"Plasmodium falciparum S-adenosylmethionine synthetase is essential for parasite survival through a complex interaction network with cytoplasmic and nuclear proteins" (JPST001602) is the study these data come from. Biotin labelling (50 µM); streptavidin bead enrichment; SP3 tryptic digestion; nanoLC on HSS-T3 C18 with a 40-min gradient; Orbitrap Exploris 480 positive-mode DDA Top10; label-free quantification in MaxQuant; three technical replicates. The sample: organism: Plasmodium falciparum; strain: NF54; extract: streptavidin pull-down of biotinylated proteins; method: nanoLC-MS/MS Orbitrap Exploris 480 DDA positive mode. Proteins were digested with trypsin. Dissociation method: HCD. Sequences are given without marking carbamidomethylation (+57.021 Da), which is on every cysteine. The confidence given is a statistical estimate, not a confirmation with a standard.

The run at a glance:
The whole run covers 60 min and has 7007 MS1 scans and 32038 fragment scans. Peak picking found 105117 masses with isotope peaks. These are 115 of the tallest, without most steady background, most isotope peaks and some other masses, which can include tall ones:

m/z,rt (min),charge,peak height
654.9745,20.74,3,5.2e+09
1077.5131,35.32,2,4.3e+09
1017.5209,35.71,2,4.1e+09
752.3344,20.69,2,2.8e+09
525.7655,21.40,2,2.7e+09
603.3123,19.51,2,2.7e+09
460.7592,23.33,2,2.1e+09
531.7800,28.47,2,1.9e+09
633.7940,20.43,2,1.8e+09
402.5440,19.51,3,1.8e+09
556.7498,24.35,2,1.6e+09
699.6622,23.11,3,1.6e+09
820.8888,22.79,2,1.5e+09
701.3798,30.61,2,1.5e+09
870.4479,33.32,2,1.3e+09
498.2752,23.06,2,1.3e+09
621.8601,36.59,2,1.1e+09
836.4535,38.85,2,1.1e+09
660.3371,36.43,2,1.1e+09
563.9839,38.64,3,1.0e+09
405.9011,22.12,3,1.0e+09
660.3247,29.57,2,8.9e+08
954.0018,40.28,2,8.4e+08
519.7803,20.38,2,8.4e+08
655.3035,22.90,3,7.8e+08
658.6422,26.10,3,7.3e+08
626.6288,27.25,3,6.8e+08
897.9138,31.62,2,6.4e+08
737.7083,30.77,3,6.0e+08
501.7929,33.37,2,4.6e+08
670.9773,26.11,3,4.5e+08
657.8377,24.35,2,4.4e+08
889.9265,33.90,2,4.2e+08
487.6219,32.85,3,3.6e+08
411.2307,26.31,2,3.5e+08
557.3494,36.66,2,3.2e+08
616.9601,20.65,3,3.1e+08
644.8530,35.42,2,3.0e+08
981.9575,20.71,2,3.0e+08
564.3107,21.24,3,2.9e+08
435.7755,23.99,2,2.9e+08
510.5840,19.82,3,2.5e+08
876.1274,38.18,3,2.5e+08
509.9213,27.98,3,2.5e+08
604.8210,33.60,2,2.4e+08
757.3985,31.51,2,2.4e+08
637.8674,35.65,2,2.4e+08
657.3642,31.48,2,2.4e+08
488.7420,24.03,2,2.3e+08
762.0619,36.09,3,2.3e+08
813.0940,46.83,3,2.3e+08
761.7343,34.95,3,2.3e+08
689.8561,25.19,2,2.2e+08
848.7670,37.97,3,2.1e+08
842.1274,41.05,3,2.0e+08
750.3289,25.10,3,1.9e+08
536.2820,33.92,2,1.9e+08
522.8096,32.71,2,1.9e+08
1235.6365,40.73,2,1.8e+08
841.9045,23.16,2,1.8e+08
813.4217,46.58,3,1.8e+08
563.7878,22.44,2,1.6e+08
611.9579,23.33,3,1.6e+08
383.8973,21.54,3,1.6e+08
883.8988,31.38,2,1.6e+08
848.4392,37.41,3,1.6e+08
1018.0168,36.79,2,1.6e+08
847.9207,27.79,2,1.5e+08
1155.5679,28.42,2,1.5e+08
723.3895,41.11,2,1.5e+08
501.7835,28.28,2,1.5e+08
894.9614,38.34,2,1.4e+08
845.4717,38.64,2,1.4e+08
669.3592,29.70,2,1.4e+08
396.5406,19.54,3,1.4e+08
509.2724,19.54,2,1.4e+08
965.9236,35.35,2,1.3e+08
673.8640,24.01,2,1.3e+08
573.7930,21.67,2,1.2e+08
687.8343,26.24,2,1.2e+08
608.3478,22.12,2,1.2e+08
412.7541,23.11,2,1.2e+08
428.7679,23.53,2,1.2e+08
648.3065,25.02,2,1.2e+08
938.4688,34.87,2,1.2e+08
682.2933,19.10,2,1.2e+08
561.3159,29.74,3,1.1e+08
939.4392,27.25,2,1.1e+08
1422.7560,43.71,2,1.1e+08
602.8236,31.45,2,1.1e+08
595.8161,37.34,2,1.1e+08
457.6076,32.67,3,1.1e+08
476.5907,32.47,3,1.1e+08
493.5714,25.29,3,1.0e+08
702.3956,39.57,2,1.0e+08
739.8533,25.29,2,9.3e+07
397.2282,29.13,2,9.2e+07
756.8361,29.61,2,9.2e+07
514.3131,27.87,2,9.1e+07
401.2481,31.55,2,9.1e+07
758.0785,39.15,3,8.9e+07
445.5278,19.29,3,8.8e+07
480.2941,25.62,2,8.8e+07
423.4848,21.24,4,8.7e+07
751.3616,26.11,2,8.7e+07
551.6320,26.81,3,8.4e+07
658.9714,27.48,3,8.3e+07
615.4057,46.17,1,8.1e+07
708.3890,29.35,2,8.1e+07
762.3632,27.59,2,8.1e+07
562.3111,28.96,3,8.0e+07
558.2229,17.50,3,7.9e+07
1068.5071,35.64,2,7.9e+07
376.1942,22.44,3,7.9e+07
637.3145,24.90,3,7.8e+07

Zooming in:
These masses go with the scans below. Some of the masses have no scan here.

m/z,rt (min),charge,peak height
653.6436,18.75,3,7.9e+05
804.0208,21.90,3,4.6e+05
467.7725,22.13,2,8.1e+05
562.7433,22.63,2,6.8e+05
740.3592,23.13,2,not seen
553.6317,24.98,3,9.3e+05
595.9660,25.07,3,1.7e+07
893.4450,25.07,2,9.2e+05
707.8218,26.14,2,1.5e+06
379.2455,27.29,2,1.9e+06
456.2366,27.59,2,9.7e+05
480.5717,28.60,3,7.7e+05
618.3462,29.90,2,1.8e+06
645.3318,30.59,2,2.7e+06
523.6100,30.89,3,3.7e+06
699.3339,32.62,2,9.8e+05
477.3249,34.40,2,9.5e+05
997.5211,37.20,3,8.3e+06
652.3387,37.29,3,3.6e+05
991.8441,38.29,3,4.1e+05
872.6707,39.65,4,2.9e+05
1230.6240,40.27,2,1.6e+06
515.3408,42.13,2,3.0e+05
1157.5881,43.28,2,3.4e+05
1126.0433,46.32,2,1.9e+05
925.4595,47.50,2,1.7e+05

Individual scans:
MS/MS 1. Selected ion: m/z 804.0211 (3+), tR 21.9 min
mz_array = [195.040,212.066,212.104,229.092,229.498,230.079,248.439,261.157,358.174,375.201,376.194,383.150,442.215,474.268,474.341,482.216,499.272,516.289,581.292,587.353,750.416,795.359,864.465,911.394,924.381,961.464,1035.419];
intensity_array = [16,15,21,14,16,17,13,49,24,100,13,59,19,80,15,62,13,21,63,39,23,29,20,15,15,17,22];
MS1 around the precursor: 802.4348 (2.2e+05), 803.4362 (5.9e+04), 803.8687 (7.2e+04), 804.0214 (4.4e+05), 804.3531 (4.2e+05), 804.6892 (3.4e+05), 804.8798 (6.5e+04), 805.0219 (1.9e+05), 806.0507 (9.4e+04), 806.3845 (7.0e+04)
Labelled peaks:
y2 +NK: 261.157
y3 +N: 375.201
y4 +V: 474.268
y5 +L: 587.353
y6 +Y: 750.416
y7 +N: 864.465
b3 +MNH: 383.150
b4 +V: 482.216
b5 +V: 581.292
y3-NH3: 358.174
NN internal: 229.092
ND internal: 230.079
Best candidate: MNHVVYNDDDDNNNYLVNNK
Match probability: 0.90
Other contenders: none close

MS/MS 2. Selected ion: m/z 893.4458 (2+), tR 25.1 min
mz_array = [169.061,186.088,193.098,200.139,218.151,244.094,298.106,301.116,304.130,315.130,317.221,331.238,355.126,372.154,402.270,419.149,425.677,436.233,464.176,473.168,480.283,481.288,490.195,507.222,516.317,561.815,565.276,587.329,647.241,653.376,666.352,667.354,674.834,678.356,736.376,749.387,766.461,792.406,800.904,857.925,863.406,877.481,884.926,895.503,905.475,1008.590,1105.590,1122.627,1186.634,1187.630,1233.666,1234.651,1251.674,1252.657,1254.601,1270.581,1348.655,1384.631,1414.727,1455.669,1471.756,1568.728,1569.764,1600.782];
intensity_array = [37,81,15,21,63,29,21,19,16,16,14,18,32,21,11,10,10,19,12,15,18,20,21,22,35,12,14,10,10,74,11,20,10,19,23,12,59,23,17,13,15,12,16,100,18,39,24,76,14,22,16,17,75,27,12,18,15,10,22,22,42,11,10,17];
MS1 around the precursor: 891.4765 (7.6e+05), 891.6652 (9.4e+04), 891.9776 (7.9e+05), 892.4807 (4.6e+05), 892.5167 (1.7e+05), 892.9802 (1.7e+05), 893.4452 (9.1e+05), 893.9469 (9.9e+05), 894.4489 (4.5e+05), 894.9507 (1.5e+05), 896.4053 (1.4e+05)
Labelled peaks:
y2 +AK: 218.151
y3 +L: 331.238
y4 +A: 402.270
y5 +N: 516.317
y6 +H: 653.376
y7 +L: 766.461
y8 +E: 895.503
y9 +I: 1008.590
y10 +N: 1122.627
y10²⁺: 561.815
y11 +E: 1251.674
y12 +Y: 1414.727
y13 +G: 1471.756
y13²⁺: 736.376
y14 +E: 1600.782
y14²⁺: 800.904
y15²⁺ +N: 857.925
b2 +AN: 186.088
b3 +E: 315.130
b4 +G: 372.154
b11: 1270.581
b12 +N: 1384.631
b13 +A: 1455.669
b14 +L: 1568.728
y2-H2O: 200.139
y8-H2O: 877.481
y10-NH3: 1105.590
y11-H2O: 1233.666
y11-NH3: 1234.651
b2-NH3: 169.061
b3-NH3: 298.106
b4-NH3: 355.126
b6-NH3: 647.241
p-NH3²⁺: 884.926
NE internal: 244.094
NEG internal: 301.116
LHNA internal: 436.233
NEGY internal: 464.176
Best candidate: ANEGYENIELHNALAK
Match probability: 0.99
Other contenders: none close

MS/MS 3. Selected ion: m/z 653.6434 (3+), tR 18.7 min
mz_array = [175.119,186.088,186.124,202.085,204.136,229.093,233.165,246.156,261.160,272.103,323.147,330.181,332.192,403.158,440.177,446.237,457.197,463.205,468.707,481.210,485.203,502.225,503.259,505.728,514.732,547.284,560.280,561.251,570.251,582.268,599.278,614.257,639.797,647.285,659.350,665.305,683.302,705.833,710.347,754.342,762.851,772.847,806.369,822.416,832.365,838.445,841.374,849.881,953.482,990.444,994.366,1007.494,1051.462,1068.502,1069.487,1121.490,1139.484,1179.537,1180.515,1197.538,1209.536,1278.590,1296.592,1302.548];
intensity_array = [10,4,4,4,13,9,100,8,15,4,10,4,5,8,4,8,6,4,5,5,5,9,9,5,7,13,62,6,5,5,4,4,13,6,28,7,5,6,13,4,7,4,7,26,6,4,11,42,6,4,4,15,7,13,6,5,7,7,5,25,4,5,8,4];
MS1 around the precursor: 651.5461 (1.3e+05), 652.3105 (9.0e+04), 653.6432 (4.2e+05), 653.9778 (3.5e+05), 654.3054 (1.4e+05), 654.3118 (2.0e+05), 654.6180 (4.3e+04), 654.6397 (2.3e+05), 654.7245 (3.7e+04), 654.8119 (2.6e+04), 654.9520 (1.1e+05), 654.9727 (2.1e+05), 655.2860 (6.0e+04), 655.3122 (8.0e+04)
Labelled peaks:
y2 +GK: 204.136
y3 +Q: 332.192
y4 +N: 446.237
y5 +T: 547.284
y6 +Y: 710.347
y7 +K: 838.445
y8 +D: 953.482
y9 +D: 1068.502
y10 +E: 1197.538
y10²⁺: 599.278
y11 +V: 1296.592
y12²⁺ +N: 705.833
y13²⁺ +N: 762.851
y14²⁺ +S: 806.369
y15²⁺ +S: 849.881
b2 +FI: 261.160
b10: 1121.490
y2-H2O: 186.124
y9-NH3: 1051.462
y10-H2O: 1179.537
y10-NH3: 1180.515
y11-H2O: 1278.590
y11-H2O²⁺: 639.797
y13-NH3²⁺: 754.342
y15-NH3²⁺: 841.374
b3-H2O: 330.181
a2: 233.165
QG internal: 186.088
SN internal: 202.085
NN internal: 229.093
SSNN internal: 403.158
Best candidate: FISSNNVEDDKYTNQGK
Match probability: 0.99
Other contenders: none close

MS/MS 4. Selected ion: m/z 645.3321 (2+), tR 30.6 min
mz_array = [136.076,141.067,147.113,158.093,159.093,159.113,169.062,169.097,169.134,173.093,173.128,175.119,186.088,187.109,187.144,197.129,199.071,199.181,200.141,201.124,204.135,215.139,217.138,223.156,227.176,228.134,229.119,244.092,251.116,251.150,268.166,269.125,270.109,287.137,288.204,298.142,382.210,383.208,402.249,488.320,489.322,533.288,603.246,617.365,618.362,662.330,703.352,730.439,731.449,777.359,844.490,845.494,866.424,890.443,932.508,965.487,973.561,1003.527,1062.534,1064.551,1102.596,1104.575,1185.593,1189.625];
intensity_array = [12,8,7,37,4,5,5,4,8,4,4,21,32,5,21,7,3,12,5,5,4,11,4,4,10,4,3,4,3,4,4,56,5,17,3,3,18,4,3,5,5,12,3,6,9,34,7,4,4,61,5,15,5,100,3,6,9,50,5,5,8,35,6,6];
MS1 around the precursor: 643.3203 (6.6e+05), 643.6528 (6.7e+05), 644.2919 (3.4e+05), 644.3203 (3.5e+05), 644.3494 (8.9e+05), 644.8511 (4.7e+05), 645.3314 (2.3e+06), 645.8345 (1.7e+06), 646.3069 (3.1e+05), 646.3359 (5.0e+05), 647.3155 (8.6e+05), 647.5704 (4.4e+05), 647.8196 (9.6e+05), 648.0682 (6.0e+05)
Labelled peaks:
y1 +R: 175.119
y2 +L: 288.204
y3 +N: 402.249
y4 +M: 533.288
y5 +E: 662.330
y6 +D: 777.359
y7 +I: 890.443
y8 +I: 1003.527
y9 +T: 1104.575
b2 +NA: 186.088
b3 +T: 287.137
b2-NH3: 169.062
b3-H2O: 269.125
b3-NH3: 270.109
b4-H2O: 382.210
a2: 158.093
AT internal: 173.093
TI-CO internal: 187.144
TI-H2O internal: 197.129
II-CO internal: 199.181
NL-CO internal: 200.141
ID-CO internal: 201.124
TI internal: 215.139
II internal: 227.176
NL internal: 228.134
ID internal: 229.119
Best candidate: NATIIDEMNLR
Match probability: 0.99
Other contenders: none close

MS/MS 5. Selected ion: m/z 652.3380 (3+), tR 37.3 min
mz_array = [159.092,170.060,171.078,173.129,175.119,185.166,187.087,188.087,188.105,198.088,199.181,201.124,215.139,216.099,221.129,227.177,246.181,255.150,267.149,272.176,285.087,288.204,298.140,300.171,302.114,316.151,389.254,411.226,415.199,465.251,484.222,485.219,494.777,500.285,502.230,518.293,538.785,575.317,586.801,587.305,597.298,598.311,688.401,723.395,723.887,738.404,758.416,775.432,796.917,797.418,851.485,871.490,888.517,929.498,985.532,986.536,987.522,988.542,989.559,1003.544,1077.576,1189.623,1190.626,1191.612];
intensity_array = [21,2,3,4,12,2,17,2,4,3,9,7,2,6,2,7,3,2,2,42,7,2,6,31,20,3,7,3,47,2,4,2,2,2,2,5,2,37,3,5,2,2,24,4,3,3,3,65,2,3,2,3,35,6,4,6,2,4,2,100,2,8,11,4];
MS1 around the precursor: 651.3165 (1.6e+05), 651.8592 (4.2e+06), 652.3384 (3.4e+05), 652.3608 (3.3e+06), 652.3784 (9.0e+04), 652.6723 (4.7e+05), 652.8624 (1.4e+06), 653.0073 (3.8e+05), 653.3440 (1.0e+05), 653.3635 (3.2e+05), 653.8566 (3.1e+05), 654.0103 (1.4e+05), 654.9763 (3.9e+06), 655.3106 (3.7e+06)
Labelled peaks:
y2 +VK: 246.181
y6: 738.404
y7 +I: 851.485
y8 +H: 988.542
y8²⁺: 494.777
y13²⁺: 723.395
y14²⁺ +F: 796.917
b2 +NT: 216.099
b2-H2O: 198.088
a2: 188.105
y14²⁺ 13C: 797.418
Best candidate: NTFFGSAEIHIYSEIVK
Match probability: 0.90
Other contenders: none close
Likely interfering peptide: LWDLSLGETIR/2 at m/z 651.86, with y1 175.119, y2 288.204, b2 300.171, y3 389.254, b3 415.199, y4 518.293, y5 575.317, y6 688.401, y7 775.432, y8 888.517, y9 1003.544, y10 1189.623

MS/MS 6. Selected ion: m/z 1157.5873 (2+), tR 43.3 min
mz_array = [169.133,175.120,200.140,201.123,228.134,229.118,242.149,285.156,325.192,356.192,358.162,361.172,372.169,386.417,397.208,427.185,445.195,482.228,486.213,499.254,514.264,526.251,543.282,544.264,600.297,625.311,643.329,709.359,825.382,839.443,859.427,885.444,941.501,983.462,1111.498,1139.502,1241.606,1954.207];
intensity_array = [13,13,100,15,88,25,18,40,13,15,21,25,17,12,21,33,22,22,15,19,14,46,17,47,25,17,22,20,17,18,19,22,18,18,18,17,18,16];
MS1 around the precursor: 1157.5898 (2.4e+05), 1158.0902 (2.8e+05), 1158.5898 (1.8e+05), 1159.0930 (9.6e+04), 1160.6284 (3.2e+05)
Labelled peaks:
y3 +NLD: 361.172
y8: 859.427
b2 +VE: 229.118
b3 +E: 358.162
b4 +S: 445.195
b5 +V: 544.264
b6 +V: 643.329
b8 +NQ: 885.444
b11 +GWI: 1241.606
b4-H2O: 427.185
b5-H2O: 526.251
b6-H2O: 625.311
b10-NH3: 1111.498
a2: 201.123
AGI internal: 242.149
GIN internal: 285.156
AGIN internal: 356.192
QGW internal: 372.169
NQGW internal: 486.213
Best candidate: VEESVVNQGWITLQEAGINLD
Match probability: 0.90
Other contenders: none close

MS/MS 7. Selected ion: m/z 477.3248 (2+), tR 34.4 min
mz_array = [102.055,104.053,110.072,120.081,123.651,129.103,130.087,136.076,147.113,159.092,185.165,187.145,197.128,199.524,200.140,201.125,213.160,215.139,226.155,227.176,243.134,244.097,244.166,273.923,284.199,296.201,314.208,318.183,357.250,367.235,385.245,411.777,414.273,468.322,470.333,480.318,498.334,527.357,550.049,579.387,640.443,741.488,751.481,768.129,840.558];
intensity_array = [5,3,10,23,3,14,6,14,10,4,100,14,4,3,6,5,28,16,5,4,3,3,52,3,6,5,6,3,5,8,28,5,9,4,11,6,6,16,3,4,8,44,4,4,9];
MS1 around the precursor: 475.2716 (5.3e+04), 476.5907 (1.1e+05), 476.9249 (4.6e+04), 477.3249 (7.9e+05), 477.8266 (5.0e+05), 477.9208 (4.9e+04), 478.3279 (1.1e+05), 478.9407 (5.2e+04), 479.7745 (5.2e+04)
Labelled peaks:
y1 +K: 147.113
y2 +P: 244.166
y3 +I: 357.250
y4 +G: 414.273
y5 +L: 527.357
y6 +I: 640.443
y7 +T: 741.488
y8 +V: 840.558
b2 +IV: 213.160
b3 +T: 314.208
y1-H2O: 129.103
y1-NH3: 130.087
y2-H2O: 226.155
y8-H2O²⁺: 411.777
b3-H2O: 296.201
b6-H2O: 579.387
a2: 185.165
p-H2O²⁺: 468.322
TI-CO internal: 187.145
TI-H2O internal: 197.128
VT internal: 201.125
TI internal: 215.139
IL internal: 227.176
ILG internal: 284.199
TILG internal: 385.245
Best candidate: IVTILGIPK
Match probability: 0.99
Other contenders: none close

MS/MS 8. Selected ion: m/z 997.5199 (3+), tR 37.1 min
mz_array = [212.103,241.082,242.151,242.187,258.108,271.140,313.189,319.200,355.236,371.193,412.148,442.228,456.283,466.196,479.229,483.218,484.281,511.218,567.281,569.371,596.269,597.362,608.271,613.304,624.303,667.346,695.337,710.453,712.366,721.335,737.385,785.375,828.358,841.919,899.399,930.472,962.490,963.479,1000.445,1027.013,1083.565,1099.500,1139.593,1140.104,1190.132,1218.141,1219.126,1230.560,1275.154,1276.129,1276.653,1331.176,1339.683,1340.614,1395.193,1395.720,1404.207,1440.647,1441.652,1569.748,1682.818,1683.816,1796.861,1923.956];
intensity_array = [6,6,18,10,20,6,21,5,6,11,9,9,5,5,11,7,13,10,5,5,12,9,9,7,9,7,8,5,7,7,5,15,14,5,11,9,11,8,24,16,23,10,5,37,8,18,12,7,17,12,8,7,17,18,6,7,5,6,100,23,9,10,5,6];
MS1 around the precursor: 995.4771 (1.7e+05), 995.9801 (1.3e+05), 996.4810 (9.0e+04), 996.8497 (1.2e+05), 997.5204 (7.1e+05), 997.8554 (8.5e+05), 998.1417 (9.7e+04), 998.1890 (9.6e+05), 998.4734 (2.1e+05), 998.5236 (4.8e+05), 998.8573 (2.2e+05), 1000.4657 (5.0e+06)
Labelled peaks:
y3 +TAK: 319.200
y4 +C: 479.229
y5 +E: 608.271
y7 +GY: 828.358
y8 +A: 899.399
y9 +T: 1000.445
y10 +V: 1099.500
y11 +M: 1230.560
y13 +PN: 1441.652
y13²⁺: 721.335
y14 +K: 1569.748
y14²⁺: 785.375
y15 +L: 1682.818
y15²⁺: 841.919
y18 +GAL: 1923.956
y18²⁺: 962.490
y19²⁺ +E: 1027.013
y20²⁺ +L: 1083.565
y21²⁺ +L: 1140.104
y23²⁺ +GV: 1218.141
y24²⁺ +N: 1275.154
y25²⁺ +E: 1339.683
b3 +ALQ: 313.189
b4 +E: 442.228
b6 +NG: 613.304
b7 +V: 712.366
y25-NH3²⁺: 1331.176
y26-NH3²⁺: 1395.193
b6-NH3: 596.269
b7-NH3: 695.337
PN internal: 212.103
LQ internal: 242.151
LK internal: 242.187
QE internal: 258.108
NGV internal: 271.140
GALL internal: 355.236
LQE internal: 371.193
y15 13C: 1683.816
Best candidate: ALQENGVLLEGALLKPNMVTAGYECTAK
Match probability: 0.99
Other contenders: none close

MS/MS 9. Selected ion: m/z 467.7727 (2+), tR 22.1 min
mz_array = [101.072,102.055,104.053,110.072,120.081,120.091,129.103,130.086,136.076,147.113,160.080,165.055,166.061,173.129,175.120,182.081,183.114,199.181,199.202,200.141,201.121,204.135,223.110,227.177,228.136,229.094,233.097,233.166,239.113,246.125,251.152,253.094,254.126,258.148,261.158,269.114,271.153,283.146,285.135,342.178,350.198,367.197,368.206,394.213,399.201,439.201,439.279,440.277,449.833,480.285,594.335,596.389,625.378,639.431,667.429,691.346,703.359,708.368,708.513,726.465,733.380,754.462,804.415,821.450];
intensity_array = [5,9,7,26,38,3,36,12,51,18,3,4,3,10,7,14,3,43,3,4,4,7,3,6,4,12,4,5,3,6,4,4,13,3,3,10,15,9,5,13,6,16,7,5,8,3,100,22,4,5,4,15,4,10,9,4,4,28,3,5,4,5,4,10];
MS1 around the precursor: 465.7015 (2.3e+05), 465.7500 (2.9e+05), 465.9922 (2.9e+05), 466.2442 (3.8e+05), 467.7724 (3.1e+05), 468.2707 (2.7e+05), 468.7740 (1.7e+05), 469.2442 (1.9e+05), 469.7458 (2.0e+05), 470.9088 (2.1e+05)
Labelled peaks:
y1 +K: 147.113
y2 +G: 204.135
y3 +Y: 367.197
y4 +I: 480.285
y5 +N: 594.335
y6 +N: 708.368
y7 +I: 821.450
b2 +LI: 227.177
y1-H2O: 129.103
y1-NH3: 130.086
y6-NH3: 691.346
y7-NH3: 804.415
a2: 199.181
INN internal: 342.178
immonium Y: 136.076
Best candidate: LINNIYGK
Match probability: 0.99
Other contenders: none close

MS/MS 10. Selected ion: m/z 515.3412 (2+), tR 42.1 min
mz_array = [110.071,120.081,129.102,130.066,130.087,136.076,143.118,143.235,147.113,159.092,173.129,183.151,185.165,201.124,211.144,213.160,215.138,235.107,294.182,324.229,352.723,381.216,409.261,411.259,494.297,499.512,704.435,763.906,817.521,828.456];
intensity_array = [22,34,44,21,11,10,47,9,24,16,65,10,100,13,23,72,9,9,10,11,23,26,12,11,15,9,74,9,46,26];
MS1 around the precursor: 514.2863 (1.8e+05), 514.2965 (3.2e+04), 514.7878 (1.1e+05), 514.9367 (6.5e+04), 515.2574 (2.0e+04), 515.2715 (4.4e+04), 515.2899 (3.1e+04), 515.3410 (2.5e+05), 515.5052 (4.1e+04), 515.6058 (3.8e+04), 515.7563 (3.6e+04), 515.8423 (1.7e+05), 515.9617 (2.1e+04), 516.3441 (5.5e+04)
Labelled peaks:
y1 +K: 147.113
y2 +F: 294.182
y3 +S: 381.216
y4 +I: 494.297
y6 +PL: 704.435
y6²⁺: 352.723
y7 +L: 817.521
y7²⁺: 409.261
b2 +IV: 213.160
y1-H2O: 129.102
y1-NH3: 130.087
a2: 185.165
IS-CO internal: 173.129
LP-CO internal: 183.151
IS internal: 201.124
LP internal: 211.144
SF internal: 235.107
LPL internal: 324.229
PLIS internal: 411.259
immonium F: 120.081
Best candidate: IVLPLISFK
Match probability: 0.99
Other contenders: none close

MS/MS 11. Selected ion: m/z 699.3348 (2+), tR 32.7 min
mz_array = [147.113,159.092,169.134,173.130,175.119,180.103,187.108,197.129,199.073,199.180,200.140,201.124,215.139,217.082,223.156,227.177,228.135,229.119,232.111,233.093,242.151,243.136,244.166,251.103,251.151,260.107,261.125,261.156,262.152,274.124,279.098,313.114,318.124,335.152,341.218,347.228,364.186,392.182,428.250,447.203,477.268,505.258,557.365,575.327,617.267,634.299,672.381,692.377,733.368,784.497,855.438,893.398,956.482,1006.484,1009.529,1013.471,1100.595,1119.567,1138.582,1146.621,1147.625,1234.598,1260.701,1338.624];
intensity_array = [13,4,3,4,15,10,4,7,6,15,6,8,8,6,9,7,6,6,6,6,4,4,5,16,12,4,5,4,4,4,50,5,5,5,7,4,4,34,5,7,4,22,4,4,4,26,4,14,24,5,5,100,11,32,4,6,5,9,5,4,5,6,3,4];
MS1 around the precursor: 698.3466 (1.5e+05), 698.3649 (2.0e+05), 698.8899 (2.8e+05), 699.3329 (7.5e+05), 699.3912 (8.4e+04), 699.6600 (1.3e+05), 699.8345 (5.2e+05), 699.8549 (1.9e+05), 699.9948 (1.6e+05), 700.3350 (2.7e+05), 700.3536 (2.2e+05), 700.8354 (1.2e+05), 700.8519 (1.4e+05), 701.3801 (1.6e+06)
Labelled peaks:
y1 +R: 175.119
y2 +C: 335.152
y5 +EGL: 634.299
y6 +V: 733.368
y7²⁺ +C: 447.203
y8 +I: 1006.484
y9 +L: 1119.567
y10 +D: 1234.598
b2 +YD: 279.098
b3 +L: 392.182
y2-NH3: 318.124
y5-NH3: 617.267
a2: 251.103
a3: 364.186
LI-CO internal: 199.180
DL-CO internal: 201.124
LI internal: 227.177
DL internal: 229.119
CV-CO internal: 232.111
CV internal: 260.107
IC internal: 274.124
Best candidate: YDLICVEGLCR
Match probability: 0.99
Other contenders: none close

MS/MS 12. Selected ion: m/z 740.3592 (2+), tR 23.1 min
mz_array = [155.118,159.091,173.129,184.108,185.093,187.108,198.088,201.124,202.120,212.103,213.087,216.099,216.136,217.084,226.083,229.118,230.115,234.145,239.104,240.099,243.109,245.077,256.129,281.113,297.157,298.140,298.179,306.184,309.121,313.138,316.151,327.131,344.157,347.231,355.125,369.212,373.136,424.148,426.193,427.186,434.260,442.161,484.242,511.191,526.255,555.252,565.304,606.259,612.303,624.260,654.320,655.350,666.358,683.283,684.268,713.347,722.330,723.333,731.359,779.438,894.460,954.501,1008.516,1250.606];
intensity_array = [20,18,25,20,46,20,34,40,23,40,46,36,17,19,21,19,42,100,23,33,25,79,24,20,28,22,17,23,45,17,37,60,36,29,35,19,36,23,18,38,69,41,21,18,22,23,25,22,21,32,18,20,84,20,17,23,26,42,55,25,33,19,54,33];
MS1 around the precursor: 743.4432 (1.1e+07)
Labelled peaks:
y2 +SK: 234.145
y3 +L: 347.231
y4 +S: 434.260
y5 +M: 565.304
y6 +T: 666.358
y7 +I: 779.438
y8 +D: 894.460
y9 +N: 1008.516
y11 +NQ: 1250.606
b2 +QT: 230.115
b3 +N: 344.157
y2-H2O: 216.136
b2-H2O: 212.103
b2-NH3: 213.087
b3-NH3: 327.131
b6-H2O: 683.283
b6-NH3: 684.268
a2: 202.120
p-H2O²⁺: 731.359
Best candidate: QTNQNDITMSLSK
Match probability: 0.99
Other contenders: none close

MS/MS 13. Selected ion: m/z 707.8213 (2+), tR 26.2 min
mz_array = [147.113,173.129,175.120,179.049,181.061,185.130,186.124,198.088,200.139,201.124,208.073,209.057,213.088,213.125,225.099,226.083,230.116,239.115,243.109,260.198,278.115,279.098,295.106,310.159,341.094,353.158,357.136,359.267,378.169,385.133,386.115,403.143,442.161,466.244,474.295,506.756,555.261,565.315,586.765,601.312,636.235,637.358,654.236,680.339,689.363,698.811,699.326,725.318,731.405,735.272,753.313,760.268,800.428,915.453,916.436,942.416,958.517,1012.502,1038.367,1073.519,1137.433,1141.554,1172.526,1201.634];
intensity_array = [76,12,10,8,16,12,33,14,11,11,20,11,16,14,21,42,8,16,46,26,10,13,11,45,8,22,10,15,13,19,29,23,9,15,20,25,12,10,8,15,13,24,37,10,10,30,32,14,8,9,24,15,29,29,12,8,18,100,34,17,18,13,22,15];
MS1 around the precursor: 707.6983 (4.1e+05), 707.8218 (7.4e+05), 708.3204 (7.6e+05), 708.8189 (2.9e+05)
Labelled peaks:
y1 +K: 147.113
y2 +I: 260.198
y3 +V: 359.267
y4 +D: 474.295
y5 +Y: 637.358
y6 +Y: 800.428
y7 +D: 915.453
y8 +P: 1012.502
y8²⁺: 506.756
y9 +C: 1172.526
y9²⁺: 586.765
b2 +QN: 243.109
b3 +C: 403.143
b2-H2O: 225.099
b2-NH3: 226.083
b3-H2O: 385.133
b3-NH3: 386.115
b6-H2O: 760.268
b8-H2O: 1038.367
b9-H2O: 1137.433
p-H2O²⁺: 698.811
PD internal: 213.088
DY internal: 279.098
YDV internal: 378.169
DYY internal: 442.161
PDYYDV internal: 753.313
Best candidate: QNCPDYYDVIK
Match probability: 0.99
Other contenders: none close

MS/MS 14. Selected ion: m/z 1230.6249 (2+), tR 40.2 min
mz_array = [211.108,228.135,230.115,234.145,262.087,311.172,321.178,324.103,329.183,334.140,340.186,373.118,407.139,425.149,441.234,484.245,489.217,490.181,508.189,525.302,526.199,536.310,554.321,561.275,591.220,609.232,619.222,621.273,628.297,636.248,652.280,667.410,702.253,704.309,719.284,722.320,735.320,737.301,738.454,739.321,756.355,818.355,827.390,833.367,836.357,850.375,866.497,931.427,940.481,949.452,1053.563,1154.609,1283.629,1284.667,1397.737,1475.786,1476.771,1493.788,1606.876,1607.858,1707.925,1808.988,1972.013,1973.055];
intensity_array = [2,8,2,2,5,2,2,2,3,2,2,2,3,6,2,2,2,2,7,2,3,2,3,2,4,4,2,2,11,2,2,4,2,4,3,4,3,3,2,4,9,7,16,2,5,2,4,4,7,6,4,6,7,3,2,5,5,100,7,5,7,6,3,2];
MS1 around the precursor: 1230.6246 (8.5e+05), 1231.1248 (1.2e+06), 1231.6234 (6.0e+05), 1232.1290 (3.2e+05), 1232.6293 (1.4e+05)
Labelled peaks:
y2 +SK: 234.145
y3 +S: 321.178
y4 +Y: 484.245
y6 +GS: 628.297
y7 +Q: 756.355
y8 +A: 827.390
y9 +L: 940.481
y10 +L: 1053.563
y11 +T: 1154.609
y14 +PIE: 1493.788
y15 +I: 1606.876
y16 +T: 1707.925
y17 +T: 1808.988
y18 +Y: 1972.013
b2 +VQ: 228.135
b3 +T: 329.183
b4 +C: 489.217
b5 +Y: 652.280
y7-NH3: 739.321
y14-H2O: 1475.786
y14-NH3: 1476.771
b2-NH3: 211.108
b3-H2O: 311.172
b6-H2O: 735.320
b7-H2O: 836.357
b8-H2O: 949.452
QT internal: 230.115
TC internal: 262.087
CY internal: 324.103
PIE internal: 340.186
TCY-H2O internal: 407.139
TCY internal: 425.149
PIET internal: 441.234
TCYT internal: 526.199
PIETL internal: 554.321
PIETLL internal: 667.410
Best candidate: VQTCYTTIPIETLLAQGSYSSK
Match probability: 0.99
Other contenders: none close

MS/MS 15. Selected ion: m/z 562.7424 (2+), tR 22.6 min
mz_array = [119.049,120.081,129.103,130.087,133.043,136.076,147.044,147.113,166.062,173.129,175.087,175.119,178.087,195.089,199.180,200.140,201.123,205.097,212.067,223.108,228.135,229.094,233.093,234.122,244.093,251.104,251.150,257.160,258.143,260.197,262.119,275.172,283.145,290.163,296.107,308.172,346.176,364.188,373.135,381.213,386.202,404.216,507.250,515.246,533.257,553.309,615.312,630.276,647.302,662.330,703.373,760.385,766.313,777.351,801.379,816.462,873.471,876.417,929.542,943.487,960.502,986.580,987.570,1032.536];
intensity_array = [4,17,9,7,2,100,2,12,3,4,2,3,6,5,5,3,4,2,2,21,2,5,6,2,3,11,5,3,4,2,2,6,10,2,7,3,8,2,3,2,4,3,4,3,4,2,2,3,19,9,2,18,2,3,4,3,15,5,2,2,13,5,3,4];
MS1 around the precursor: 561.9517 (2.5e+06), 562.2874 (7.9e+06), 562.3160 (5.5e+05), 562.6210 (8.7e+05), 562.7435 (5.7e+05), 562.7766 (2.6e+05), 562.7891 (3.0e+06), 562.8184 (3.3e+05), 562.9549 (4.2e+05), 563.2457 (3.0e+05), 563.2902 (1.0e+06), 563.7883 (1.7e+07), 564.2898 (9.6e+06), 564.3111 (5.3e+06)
Labelled peaks:
y1 +K: 147.113
y3 +FS: 381.213
y5 +YA: 615.312
y7 +AD: 801.379
y1-H2O: 129.103
y1-NH3: 130.087
y3-NH3: 364.188
a1: 133.043
a2: 296.107
immonium F: 120.081
immonium Y: 136.076
Best candidate: CYADYAFSK
Match probability: 0.50
Other contenders: something unlisted (0.50)
Likely interfering peptide: YSLLNEEQK/2 at m/z 562.29, with b2 251.104, y2 275.172, y3 404.216, y4 533.257, y5 647.302, y6 760.385, y7 873.471, y8 960.502

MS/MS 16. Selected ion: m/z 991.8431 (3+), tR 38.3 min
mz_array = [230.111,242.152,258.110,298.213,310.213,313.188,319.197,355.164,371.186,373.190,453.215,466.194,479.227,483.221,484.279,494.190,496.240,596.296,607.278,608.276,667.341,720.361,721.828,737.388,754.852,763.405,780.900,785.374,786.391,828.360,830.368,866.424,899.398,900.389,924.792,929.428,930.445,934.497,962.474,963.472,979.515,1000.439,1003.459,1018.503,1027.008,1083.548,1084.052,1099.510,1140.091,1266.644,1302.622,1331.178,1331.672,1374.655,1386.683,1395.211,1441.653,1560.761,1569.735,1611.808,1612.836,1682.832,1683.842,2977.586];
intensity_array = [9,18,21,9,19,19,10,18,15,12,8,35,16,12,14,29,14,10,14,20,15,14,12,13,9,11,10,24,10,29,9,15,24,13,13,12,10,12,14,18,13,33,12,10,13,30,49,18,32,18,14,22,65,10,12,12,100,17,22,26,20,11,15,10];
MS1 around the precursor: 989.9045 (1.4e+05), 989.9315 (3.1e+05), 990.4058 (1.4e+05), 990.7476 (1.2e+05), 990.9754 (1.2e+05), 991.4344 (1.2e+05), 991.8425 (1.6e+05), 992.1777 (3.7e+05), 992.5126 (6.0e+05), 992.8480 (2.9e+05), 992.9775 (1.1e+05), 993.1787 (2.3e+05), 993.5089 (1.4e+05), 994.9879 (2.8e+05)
Relative to scan 8, the neutral mass is about 17.03 Da lighter. The peaks in common include that scan's y13, y14, y14²⁺, y15, y18²⁺, y19²⁺, y20²⁺ and y21²⁺. Moved by the same mass, divided by the ion's charge: that scan's y24²⁺ to 1266.644, y25²⁺ to 1331.178.
Labelled peaks:
y3 +TAK: 319.197
y4 +C: 479.227
y5 +E: 608.276
y7 +GY: 828.360
y8 +A: 899.398
y9 +T: 1000.439
y10 +V: 1099.510
y13 +PNM: 1441.653
y14 +K: 1569.735
y14²⁺: 785.374
y15 +L: 1682.832
y18²⁺ +GAL: 962.474
y19²⁺ +E: 1027.008
y20²⁺ +L: 1083.548
y21²⁺ +L: 1140.091
y24²⁺ +N(-17.03)GV: 1266.644
y25²⁺ +E: 1331.178
y26²⁺ +Q: 1395.211
b3 +ALQ: 313.188
y19-NH3²⁺: 1018.503
y26-NH3²⁺: 1386.683
LQ internal: 242.152
QE internal: 258.110
ALL internal: 298.213
y20²⁺ 13C: 1084.052
y25²⁺ 13C: 1331.672
y15 13C: 1683.842
Best candidate: ALQEN(-17.03)GVLLEGALLKPNMVTAGYECTAK
Match probability: 0.70
Other contenders: something unlisted (0.30)

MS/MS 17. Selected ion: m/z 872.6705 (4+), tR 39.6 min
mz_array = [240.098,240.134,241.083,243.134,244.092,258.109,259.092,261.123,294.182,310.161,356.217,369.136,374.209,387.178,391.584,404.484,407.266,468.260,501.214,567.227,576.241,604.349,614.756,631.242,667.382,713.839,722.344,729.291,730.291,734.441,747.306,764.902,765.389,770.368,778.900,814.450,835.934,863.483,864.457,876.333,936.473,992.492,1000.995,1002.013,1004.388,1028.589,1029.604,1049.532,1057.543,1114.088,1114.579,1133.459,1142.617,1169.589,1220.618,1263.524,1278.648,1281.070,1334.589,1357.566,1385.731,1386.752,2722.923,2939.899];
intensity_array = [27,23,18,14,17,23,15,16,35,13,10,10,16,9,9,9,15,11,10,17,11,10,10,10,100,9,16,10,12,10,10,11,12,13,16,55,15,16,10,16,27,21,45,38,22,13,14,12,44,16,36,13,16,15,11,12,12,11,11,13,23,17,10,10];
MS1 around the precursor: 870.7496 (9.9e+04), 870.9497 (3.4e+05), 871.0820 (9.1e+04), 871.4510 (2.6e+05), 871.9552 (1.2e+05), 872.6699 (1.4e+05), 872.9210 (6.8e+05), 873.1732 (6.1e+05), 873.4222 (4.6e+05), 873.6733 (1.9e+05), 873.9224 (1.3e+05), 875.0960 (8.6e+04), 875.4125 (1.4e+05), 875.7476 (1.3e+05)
Labelled peaks:
y2 +FK: 294.182
y3 +L: 407.266
y5 +PY: 667.382
y6 +F: 814.450
y8 +TL: 1028.589
y9 +N: 1142.617
y11 +DK: 1385.731
y15²⁺: 936.473
y16²⁺ +E: 1000.995
y17²⁺ +L: 1057.543
y18²⁺ +L: 1114.088
b6: 747.306
b7 +E: 876.333
b8 +Q: 1004.388
b9 +E: 1133.459
b9²⁺: 567.227
b10²⁺ +Q: 631.242
b21²⁺: 1281.070
y16-NH3²⁺: 992.492
y19-NH3²⁺: 1169.589
b2-H2O: 240.134
b6-H2O: 729.291
b11-NH3: 1357.566
EQ-H2O internal: 240.098
EE-H2O internal: 241.083
LE internal: 243.134
NE internal: 244.092
EQ internal: 258.109
EE internal: 259.092
PY internal: 261.123
LLE internal: 356.217
PYL internal: 374.209
Best candidate: EKEDMNEQEQLLEEEEVDKNTLFPYLFK
Match probability: 0.99
Other contenders: none close

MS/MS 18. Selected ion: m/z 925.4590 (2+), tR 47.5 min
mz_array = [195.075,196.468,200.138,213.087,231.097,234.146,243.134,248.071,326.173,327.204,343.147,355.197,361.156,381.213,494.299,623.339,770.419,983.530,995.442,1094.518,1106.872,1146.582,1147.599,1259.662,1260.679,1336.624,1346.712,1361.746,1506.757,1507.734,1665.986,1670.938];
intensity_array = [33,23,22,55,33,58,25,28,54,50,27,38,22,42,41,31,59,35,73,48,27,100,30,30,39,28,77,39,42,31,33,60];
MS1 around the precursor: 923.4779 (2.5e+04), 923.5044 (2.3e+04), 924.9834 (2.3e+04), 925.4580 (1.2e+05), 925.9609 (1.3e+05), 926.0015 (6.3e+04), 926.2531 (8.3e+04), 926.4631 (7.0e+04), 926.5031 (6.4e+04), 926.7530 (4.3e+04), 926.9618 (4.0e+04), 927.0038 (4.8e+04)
Labelled peaks:
y2 +SK: 234.146
y3 +F: 381.213
y4 +L: 494.299
y5 +E: 623.339
y6 +F: 770.419
y8 +NV: 983.530
y9 +Y: 1146.582
y10 +I: 1259.662
y11 +S: 1346.712
y12 +C: 1506.757
b2 +ET: 231.097
b2-H2O: 213.087
b3-H2O: 326.173
EL internal: 243.134
CS internal: 248.071
LCS-H2O internal: 343.147
LCS internal: 361.156
Best candidate: ETLCSIYNVFELFSK
Match probability: 0.99
Other contenders: none close

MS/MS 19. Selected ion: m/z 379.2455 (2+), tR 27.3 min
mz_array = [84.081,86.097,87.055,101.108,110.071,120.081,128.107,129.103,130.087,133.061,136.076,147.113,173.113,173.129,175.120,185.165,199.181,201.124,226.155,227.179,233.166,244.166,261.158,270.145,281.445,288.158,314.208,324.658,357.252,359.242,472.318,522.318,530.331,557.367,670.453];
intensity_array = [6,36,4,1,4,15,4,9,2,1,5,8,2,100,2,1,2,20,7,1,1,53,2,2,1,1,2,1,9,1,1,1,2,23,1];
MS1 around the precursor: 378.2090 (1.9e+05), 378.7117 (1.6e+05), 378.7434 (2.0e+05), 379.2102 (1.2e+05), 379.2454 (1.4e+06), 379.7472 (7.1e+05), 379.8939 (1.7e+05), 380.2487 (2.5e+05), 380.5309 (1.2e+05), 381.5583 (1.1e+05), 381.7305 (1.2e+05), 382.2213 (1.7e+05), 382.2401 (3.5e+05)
Labelled peaks:
y1 +K: 147.113
y2 +P: 244.166
y3 +L: 357.252
y5 +SI: 557.367
y6 +I: 670.453
b2 +SI: 201.124
b3 +S: 288.158
y1-H2O: 129.103
y1-NH3: 130.087
y2-H2O: 226.155
b3-H2O: 270.145
a2: 173.129
ISI internal: 314.208
immonium K-NH3: 84.081
immonium L/I: 86.097
immonium K: 101.108
Best candidate: SISILPK
Match probability: 0.99
Other contenders: none close

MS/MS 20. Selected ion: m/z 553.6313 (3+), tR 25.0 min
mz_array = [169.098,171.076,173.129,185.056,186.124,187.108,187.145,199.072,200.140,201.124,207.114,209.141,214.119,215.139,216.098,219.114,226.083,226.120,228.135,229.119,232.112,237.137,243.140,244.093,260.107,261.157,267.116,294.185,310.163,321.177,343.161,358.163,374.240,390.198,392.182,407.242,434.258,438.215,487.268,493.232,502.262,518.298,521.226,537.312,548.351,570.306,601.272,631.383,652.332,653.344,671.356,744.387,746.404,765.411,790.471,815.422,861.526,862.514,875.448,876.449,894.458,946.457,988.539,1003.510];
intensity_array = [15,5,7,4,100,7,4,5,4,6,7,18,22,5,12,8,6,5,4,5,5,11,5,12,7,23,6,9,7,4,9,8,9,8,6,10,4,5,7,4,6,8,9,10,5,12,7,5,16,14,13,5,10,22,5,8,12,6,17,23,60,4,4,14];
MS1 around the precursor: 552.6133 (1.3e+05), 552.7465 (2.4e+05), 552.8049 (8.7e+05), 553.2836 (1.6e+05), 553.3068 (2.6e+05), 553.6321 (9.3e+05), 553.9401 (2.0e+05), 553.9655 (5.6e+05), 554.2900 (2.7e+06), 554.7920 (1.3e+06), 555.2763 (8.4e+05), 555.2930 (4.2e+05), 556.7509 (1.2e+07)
Labelled peaks:
y3 +NEK: 390.198
y4 +K: 518.298
y5 +I: 631.383
y6 +D: 746.404
y7 +E: 875.448
y8 +I: 988.539
b2 +HV: 237.137
b4 +GI: 407.242
b5 +Y: 570.306
b6 +T: 671.356
b6-H2O: 653.344
a2: 209.141
Best candidate: HVGIYTIEDIKNEK
Match probability: 0.99
Other contenders: none close
Likely interfering peptide: NVELDYINK/2 at m/z 554.29, with b2 214.119, y2 261.157, b3 343.161, y3 374.240, y5 652.332, y7 894.458

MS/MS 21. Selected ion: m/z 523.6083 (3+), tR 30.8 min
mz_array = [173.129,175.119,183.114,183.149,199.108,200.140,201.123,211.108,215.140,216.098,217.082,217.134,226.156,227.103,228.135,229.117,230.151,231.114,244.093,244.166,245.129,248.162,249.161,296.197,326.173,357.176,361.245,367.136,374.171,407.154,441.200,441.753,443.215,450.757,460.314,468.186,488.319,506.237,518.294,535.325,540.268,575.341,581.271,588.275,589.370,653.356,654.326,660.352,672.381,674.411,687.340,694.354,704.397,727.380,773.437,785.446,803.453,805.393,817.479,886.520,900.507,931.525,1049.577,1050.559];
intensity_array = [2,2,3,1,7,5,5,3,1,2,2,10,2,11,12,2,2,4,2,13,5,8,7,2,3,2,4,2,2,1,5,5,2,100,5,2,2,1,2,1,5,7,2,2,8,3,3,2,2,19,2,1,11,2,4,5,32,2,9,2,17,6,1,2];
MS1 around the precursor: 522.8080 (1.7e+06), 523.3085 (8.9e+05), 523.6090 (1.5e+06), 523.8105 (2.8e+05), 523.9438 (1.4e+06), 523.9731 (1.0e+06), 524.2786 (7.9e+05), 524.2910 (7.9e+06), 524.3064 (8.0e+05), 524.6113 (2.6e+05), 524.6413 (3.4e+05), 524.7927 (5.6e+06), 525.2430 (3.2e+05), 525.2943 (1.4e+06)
Labelled peaks:
y5: 660.352
y6 +L: 773.437
y7 +I: 886.520
y8 +Y: 1049.577
b3-NH3: 374.171
a2: 249.161
Best candidate: YLNEYILQHTFK
Match probability: 0.55
Other contenders: something unlisted (0.45)
Likely interfering peptide: FPEVDVLTK/2 at m/z 524.29, with b2 245.129, y2 248.162, y3 361.245, y4 460.314, y5 575.341, y6 674.411, y7 803.453, y8 900.507

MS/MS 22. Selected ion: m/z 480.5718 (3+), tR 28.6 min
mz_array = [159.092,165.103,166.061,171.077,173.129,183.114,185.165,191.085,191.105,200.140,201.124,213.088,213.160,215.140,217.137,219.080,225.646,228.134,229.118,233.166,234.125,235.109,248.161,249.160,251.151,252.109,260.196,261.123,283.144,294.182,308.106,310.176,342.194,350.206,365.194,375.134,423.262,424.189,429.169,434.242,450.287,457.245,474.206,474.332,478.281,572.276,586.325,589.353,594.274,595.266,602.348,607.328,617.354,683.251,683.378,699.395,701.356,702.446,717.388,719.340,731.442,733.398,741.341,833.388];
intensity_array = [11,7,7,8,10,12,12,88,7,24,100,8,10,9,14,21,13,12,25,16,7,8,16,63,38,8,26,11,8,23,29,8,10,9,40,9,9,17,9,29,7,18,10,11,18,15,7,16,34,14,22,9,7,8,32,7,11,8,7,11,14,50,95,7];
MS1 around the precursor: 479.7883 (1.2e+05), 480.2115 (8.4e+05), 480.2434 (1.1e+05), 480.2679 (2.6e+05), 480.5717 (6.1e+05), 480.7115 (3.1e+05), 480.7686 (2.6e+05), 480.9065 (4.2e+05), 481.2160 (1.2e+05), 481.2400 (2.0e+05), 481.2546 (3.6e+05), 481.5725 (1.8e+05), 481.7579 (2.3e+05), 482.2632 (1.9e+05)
Labelled peaks:
y2 +FK: 294.182
y3 +Y: 457.245
y4 +D: 572.276
y5 +F: 719.340
y6 +N: 833.388
b2 +LH: 251.151
b3 +N: 365.194
b4 +I: 478.281
b5 +E: 607.328
a4: 450.287
Best candidate: LHNIENFDYFK
Match probability: 0.90
Other contenders: none close

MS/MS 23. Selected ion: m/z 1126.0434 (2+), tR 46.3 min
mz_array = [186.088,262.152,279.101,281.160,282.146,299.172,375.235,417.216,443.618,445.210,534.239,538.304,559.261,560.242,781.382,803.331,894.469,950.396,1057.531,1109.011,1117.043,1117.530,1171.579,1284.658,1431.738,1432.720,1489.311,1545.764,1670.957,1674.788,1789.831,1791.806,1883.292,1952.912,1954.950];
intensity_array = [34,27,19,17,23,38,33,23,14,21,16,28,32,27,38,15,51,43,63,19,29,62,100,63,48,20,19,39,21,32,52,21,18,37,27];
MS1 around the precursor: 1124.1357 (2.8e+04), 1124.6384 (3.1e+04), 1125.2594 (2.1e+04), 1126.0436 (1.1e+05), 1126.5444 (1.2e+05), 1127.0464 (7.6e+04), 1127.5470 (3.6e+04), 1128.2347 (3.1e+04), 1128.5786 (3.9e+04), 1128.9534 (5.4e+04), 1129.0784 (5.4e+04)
Labelled peaks:
y2 +SR: 262.152
y3 +L: 375.235
y4 +Y: 538.304
y6 +NE: 781.382
y7 +L: 894.469
y8 +Y: 1057.531
y9 +N: 1171.579
y10 +L: 1284.658
y11 +F: 1431.738
y12 +N: 1545.764
y13 +E: 1674.788
y14 +D: 1789.831
y15 +Y: 1952.912
b2 +QG: 186.088
b3 +L: 299.172
b3-H2O: 281.160
b3-NH3: 282.146
b4-NH3: 445.210
b5-H2O: 559.261
b5-NH3: 560.242
b7-NH3: 803.331
b8-NH3: 950.396
p-H2O²⁺: 1117.043
p-NH3²⁺: 1117.530
Best candidate: QGLYDENFLNYLNEYLSR
Match probability: 0.99
Other contenders: none close

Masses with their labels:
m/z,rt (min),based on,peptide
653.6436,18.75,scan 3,FISSNNVEDDKYTNQGK
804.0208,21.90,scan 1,MNHVVYNDDDDNNNYLVNNK
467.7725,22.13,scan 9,LINNIYGK
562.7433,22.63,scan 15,CYADYAFSK (uncertain)
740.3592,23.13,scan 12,QTNQNDITMSLSK
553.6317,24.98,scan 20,HVGIYTIEDIKNEK
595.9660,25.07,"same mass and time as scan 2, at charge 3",ANEGYENIELHNALAK
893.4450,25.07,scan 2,ANEGYENIELHNALAK
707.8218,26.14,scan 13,QNCPDYYDVIK
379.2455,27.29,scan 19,SISILPK
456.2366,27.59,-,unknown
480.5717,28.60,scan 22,LHNIENFDYFK
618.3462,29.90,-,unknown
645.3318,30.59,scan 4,NATIIDEMNLR
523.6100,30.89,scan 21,YLNEYILQHTFK (uncertain)
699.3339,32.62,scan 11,YDLICVEGLCR
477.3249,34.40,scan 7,IVTILGIPK
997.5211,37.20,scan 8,ALQENGVLLEGALLKPNMVTAGYECTAK
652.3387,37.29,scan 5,NTFFGSAEIHIYSEIVK
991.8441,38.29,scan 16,ALQEN(-17.03)GVLLEGALLKPNMVTAGYECTAK (uncertain)
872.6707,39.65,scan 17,EKEDMNEQEQLLEEEEVDKNTLFPYLFK
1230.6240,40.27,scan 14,VQTCYTTIPIETLLAQGSYSSK
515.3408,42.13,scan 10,IVLPLISFK
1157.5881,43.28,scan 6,VEESVVNQGWITLQEAGINLD
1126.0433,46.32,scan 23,QGLYDENFLNYLNEYLSR
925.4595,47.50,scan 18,ETLCSIYNVFELFSK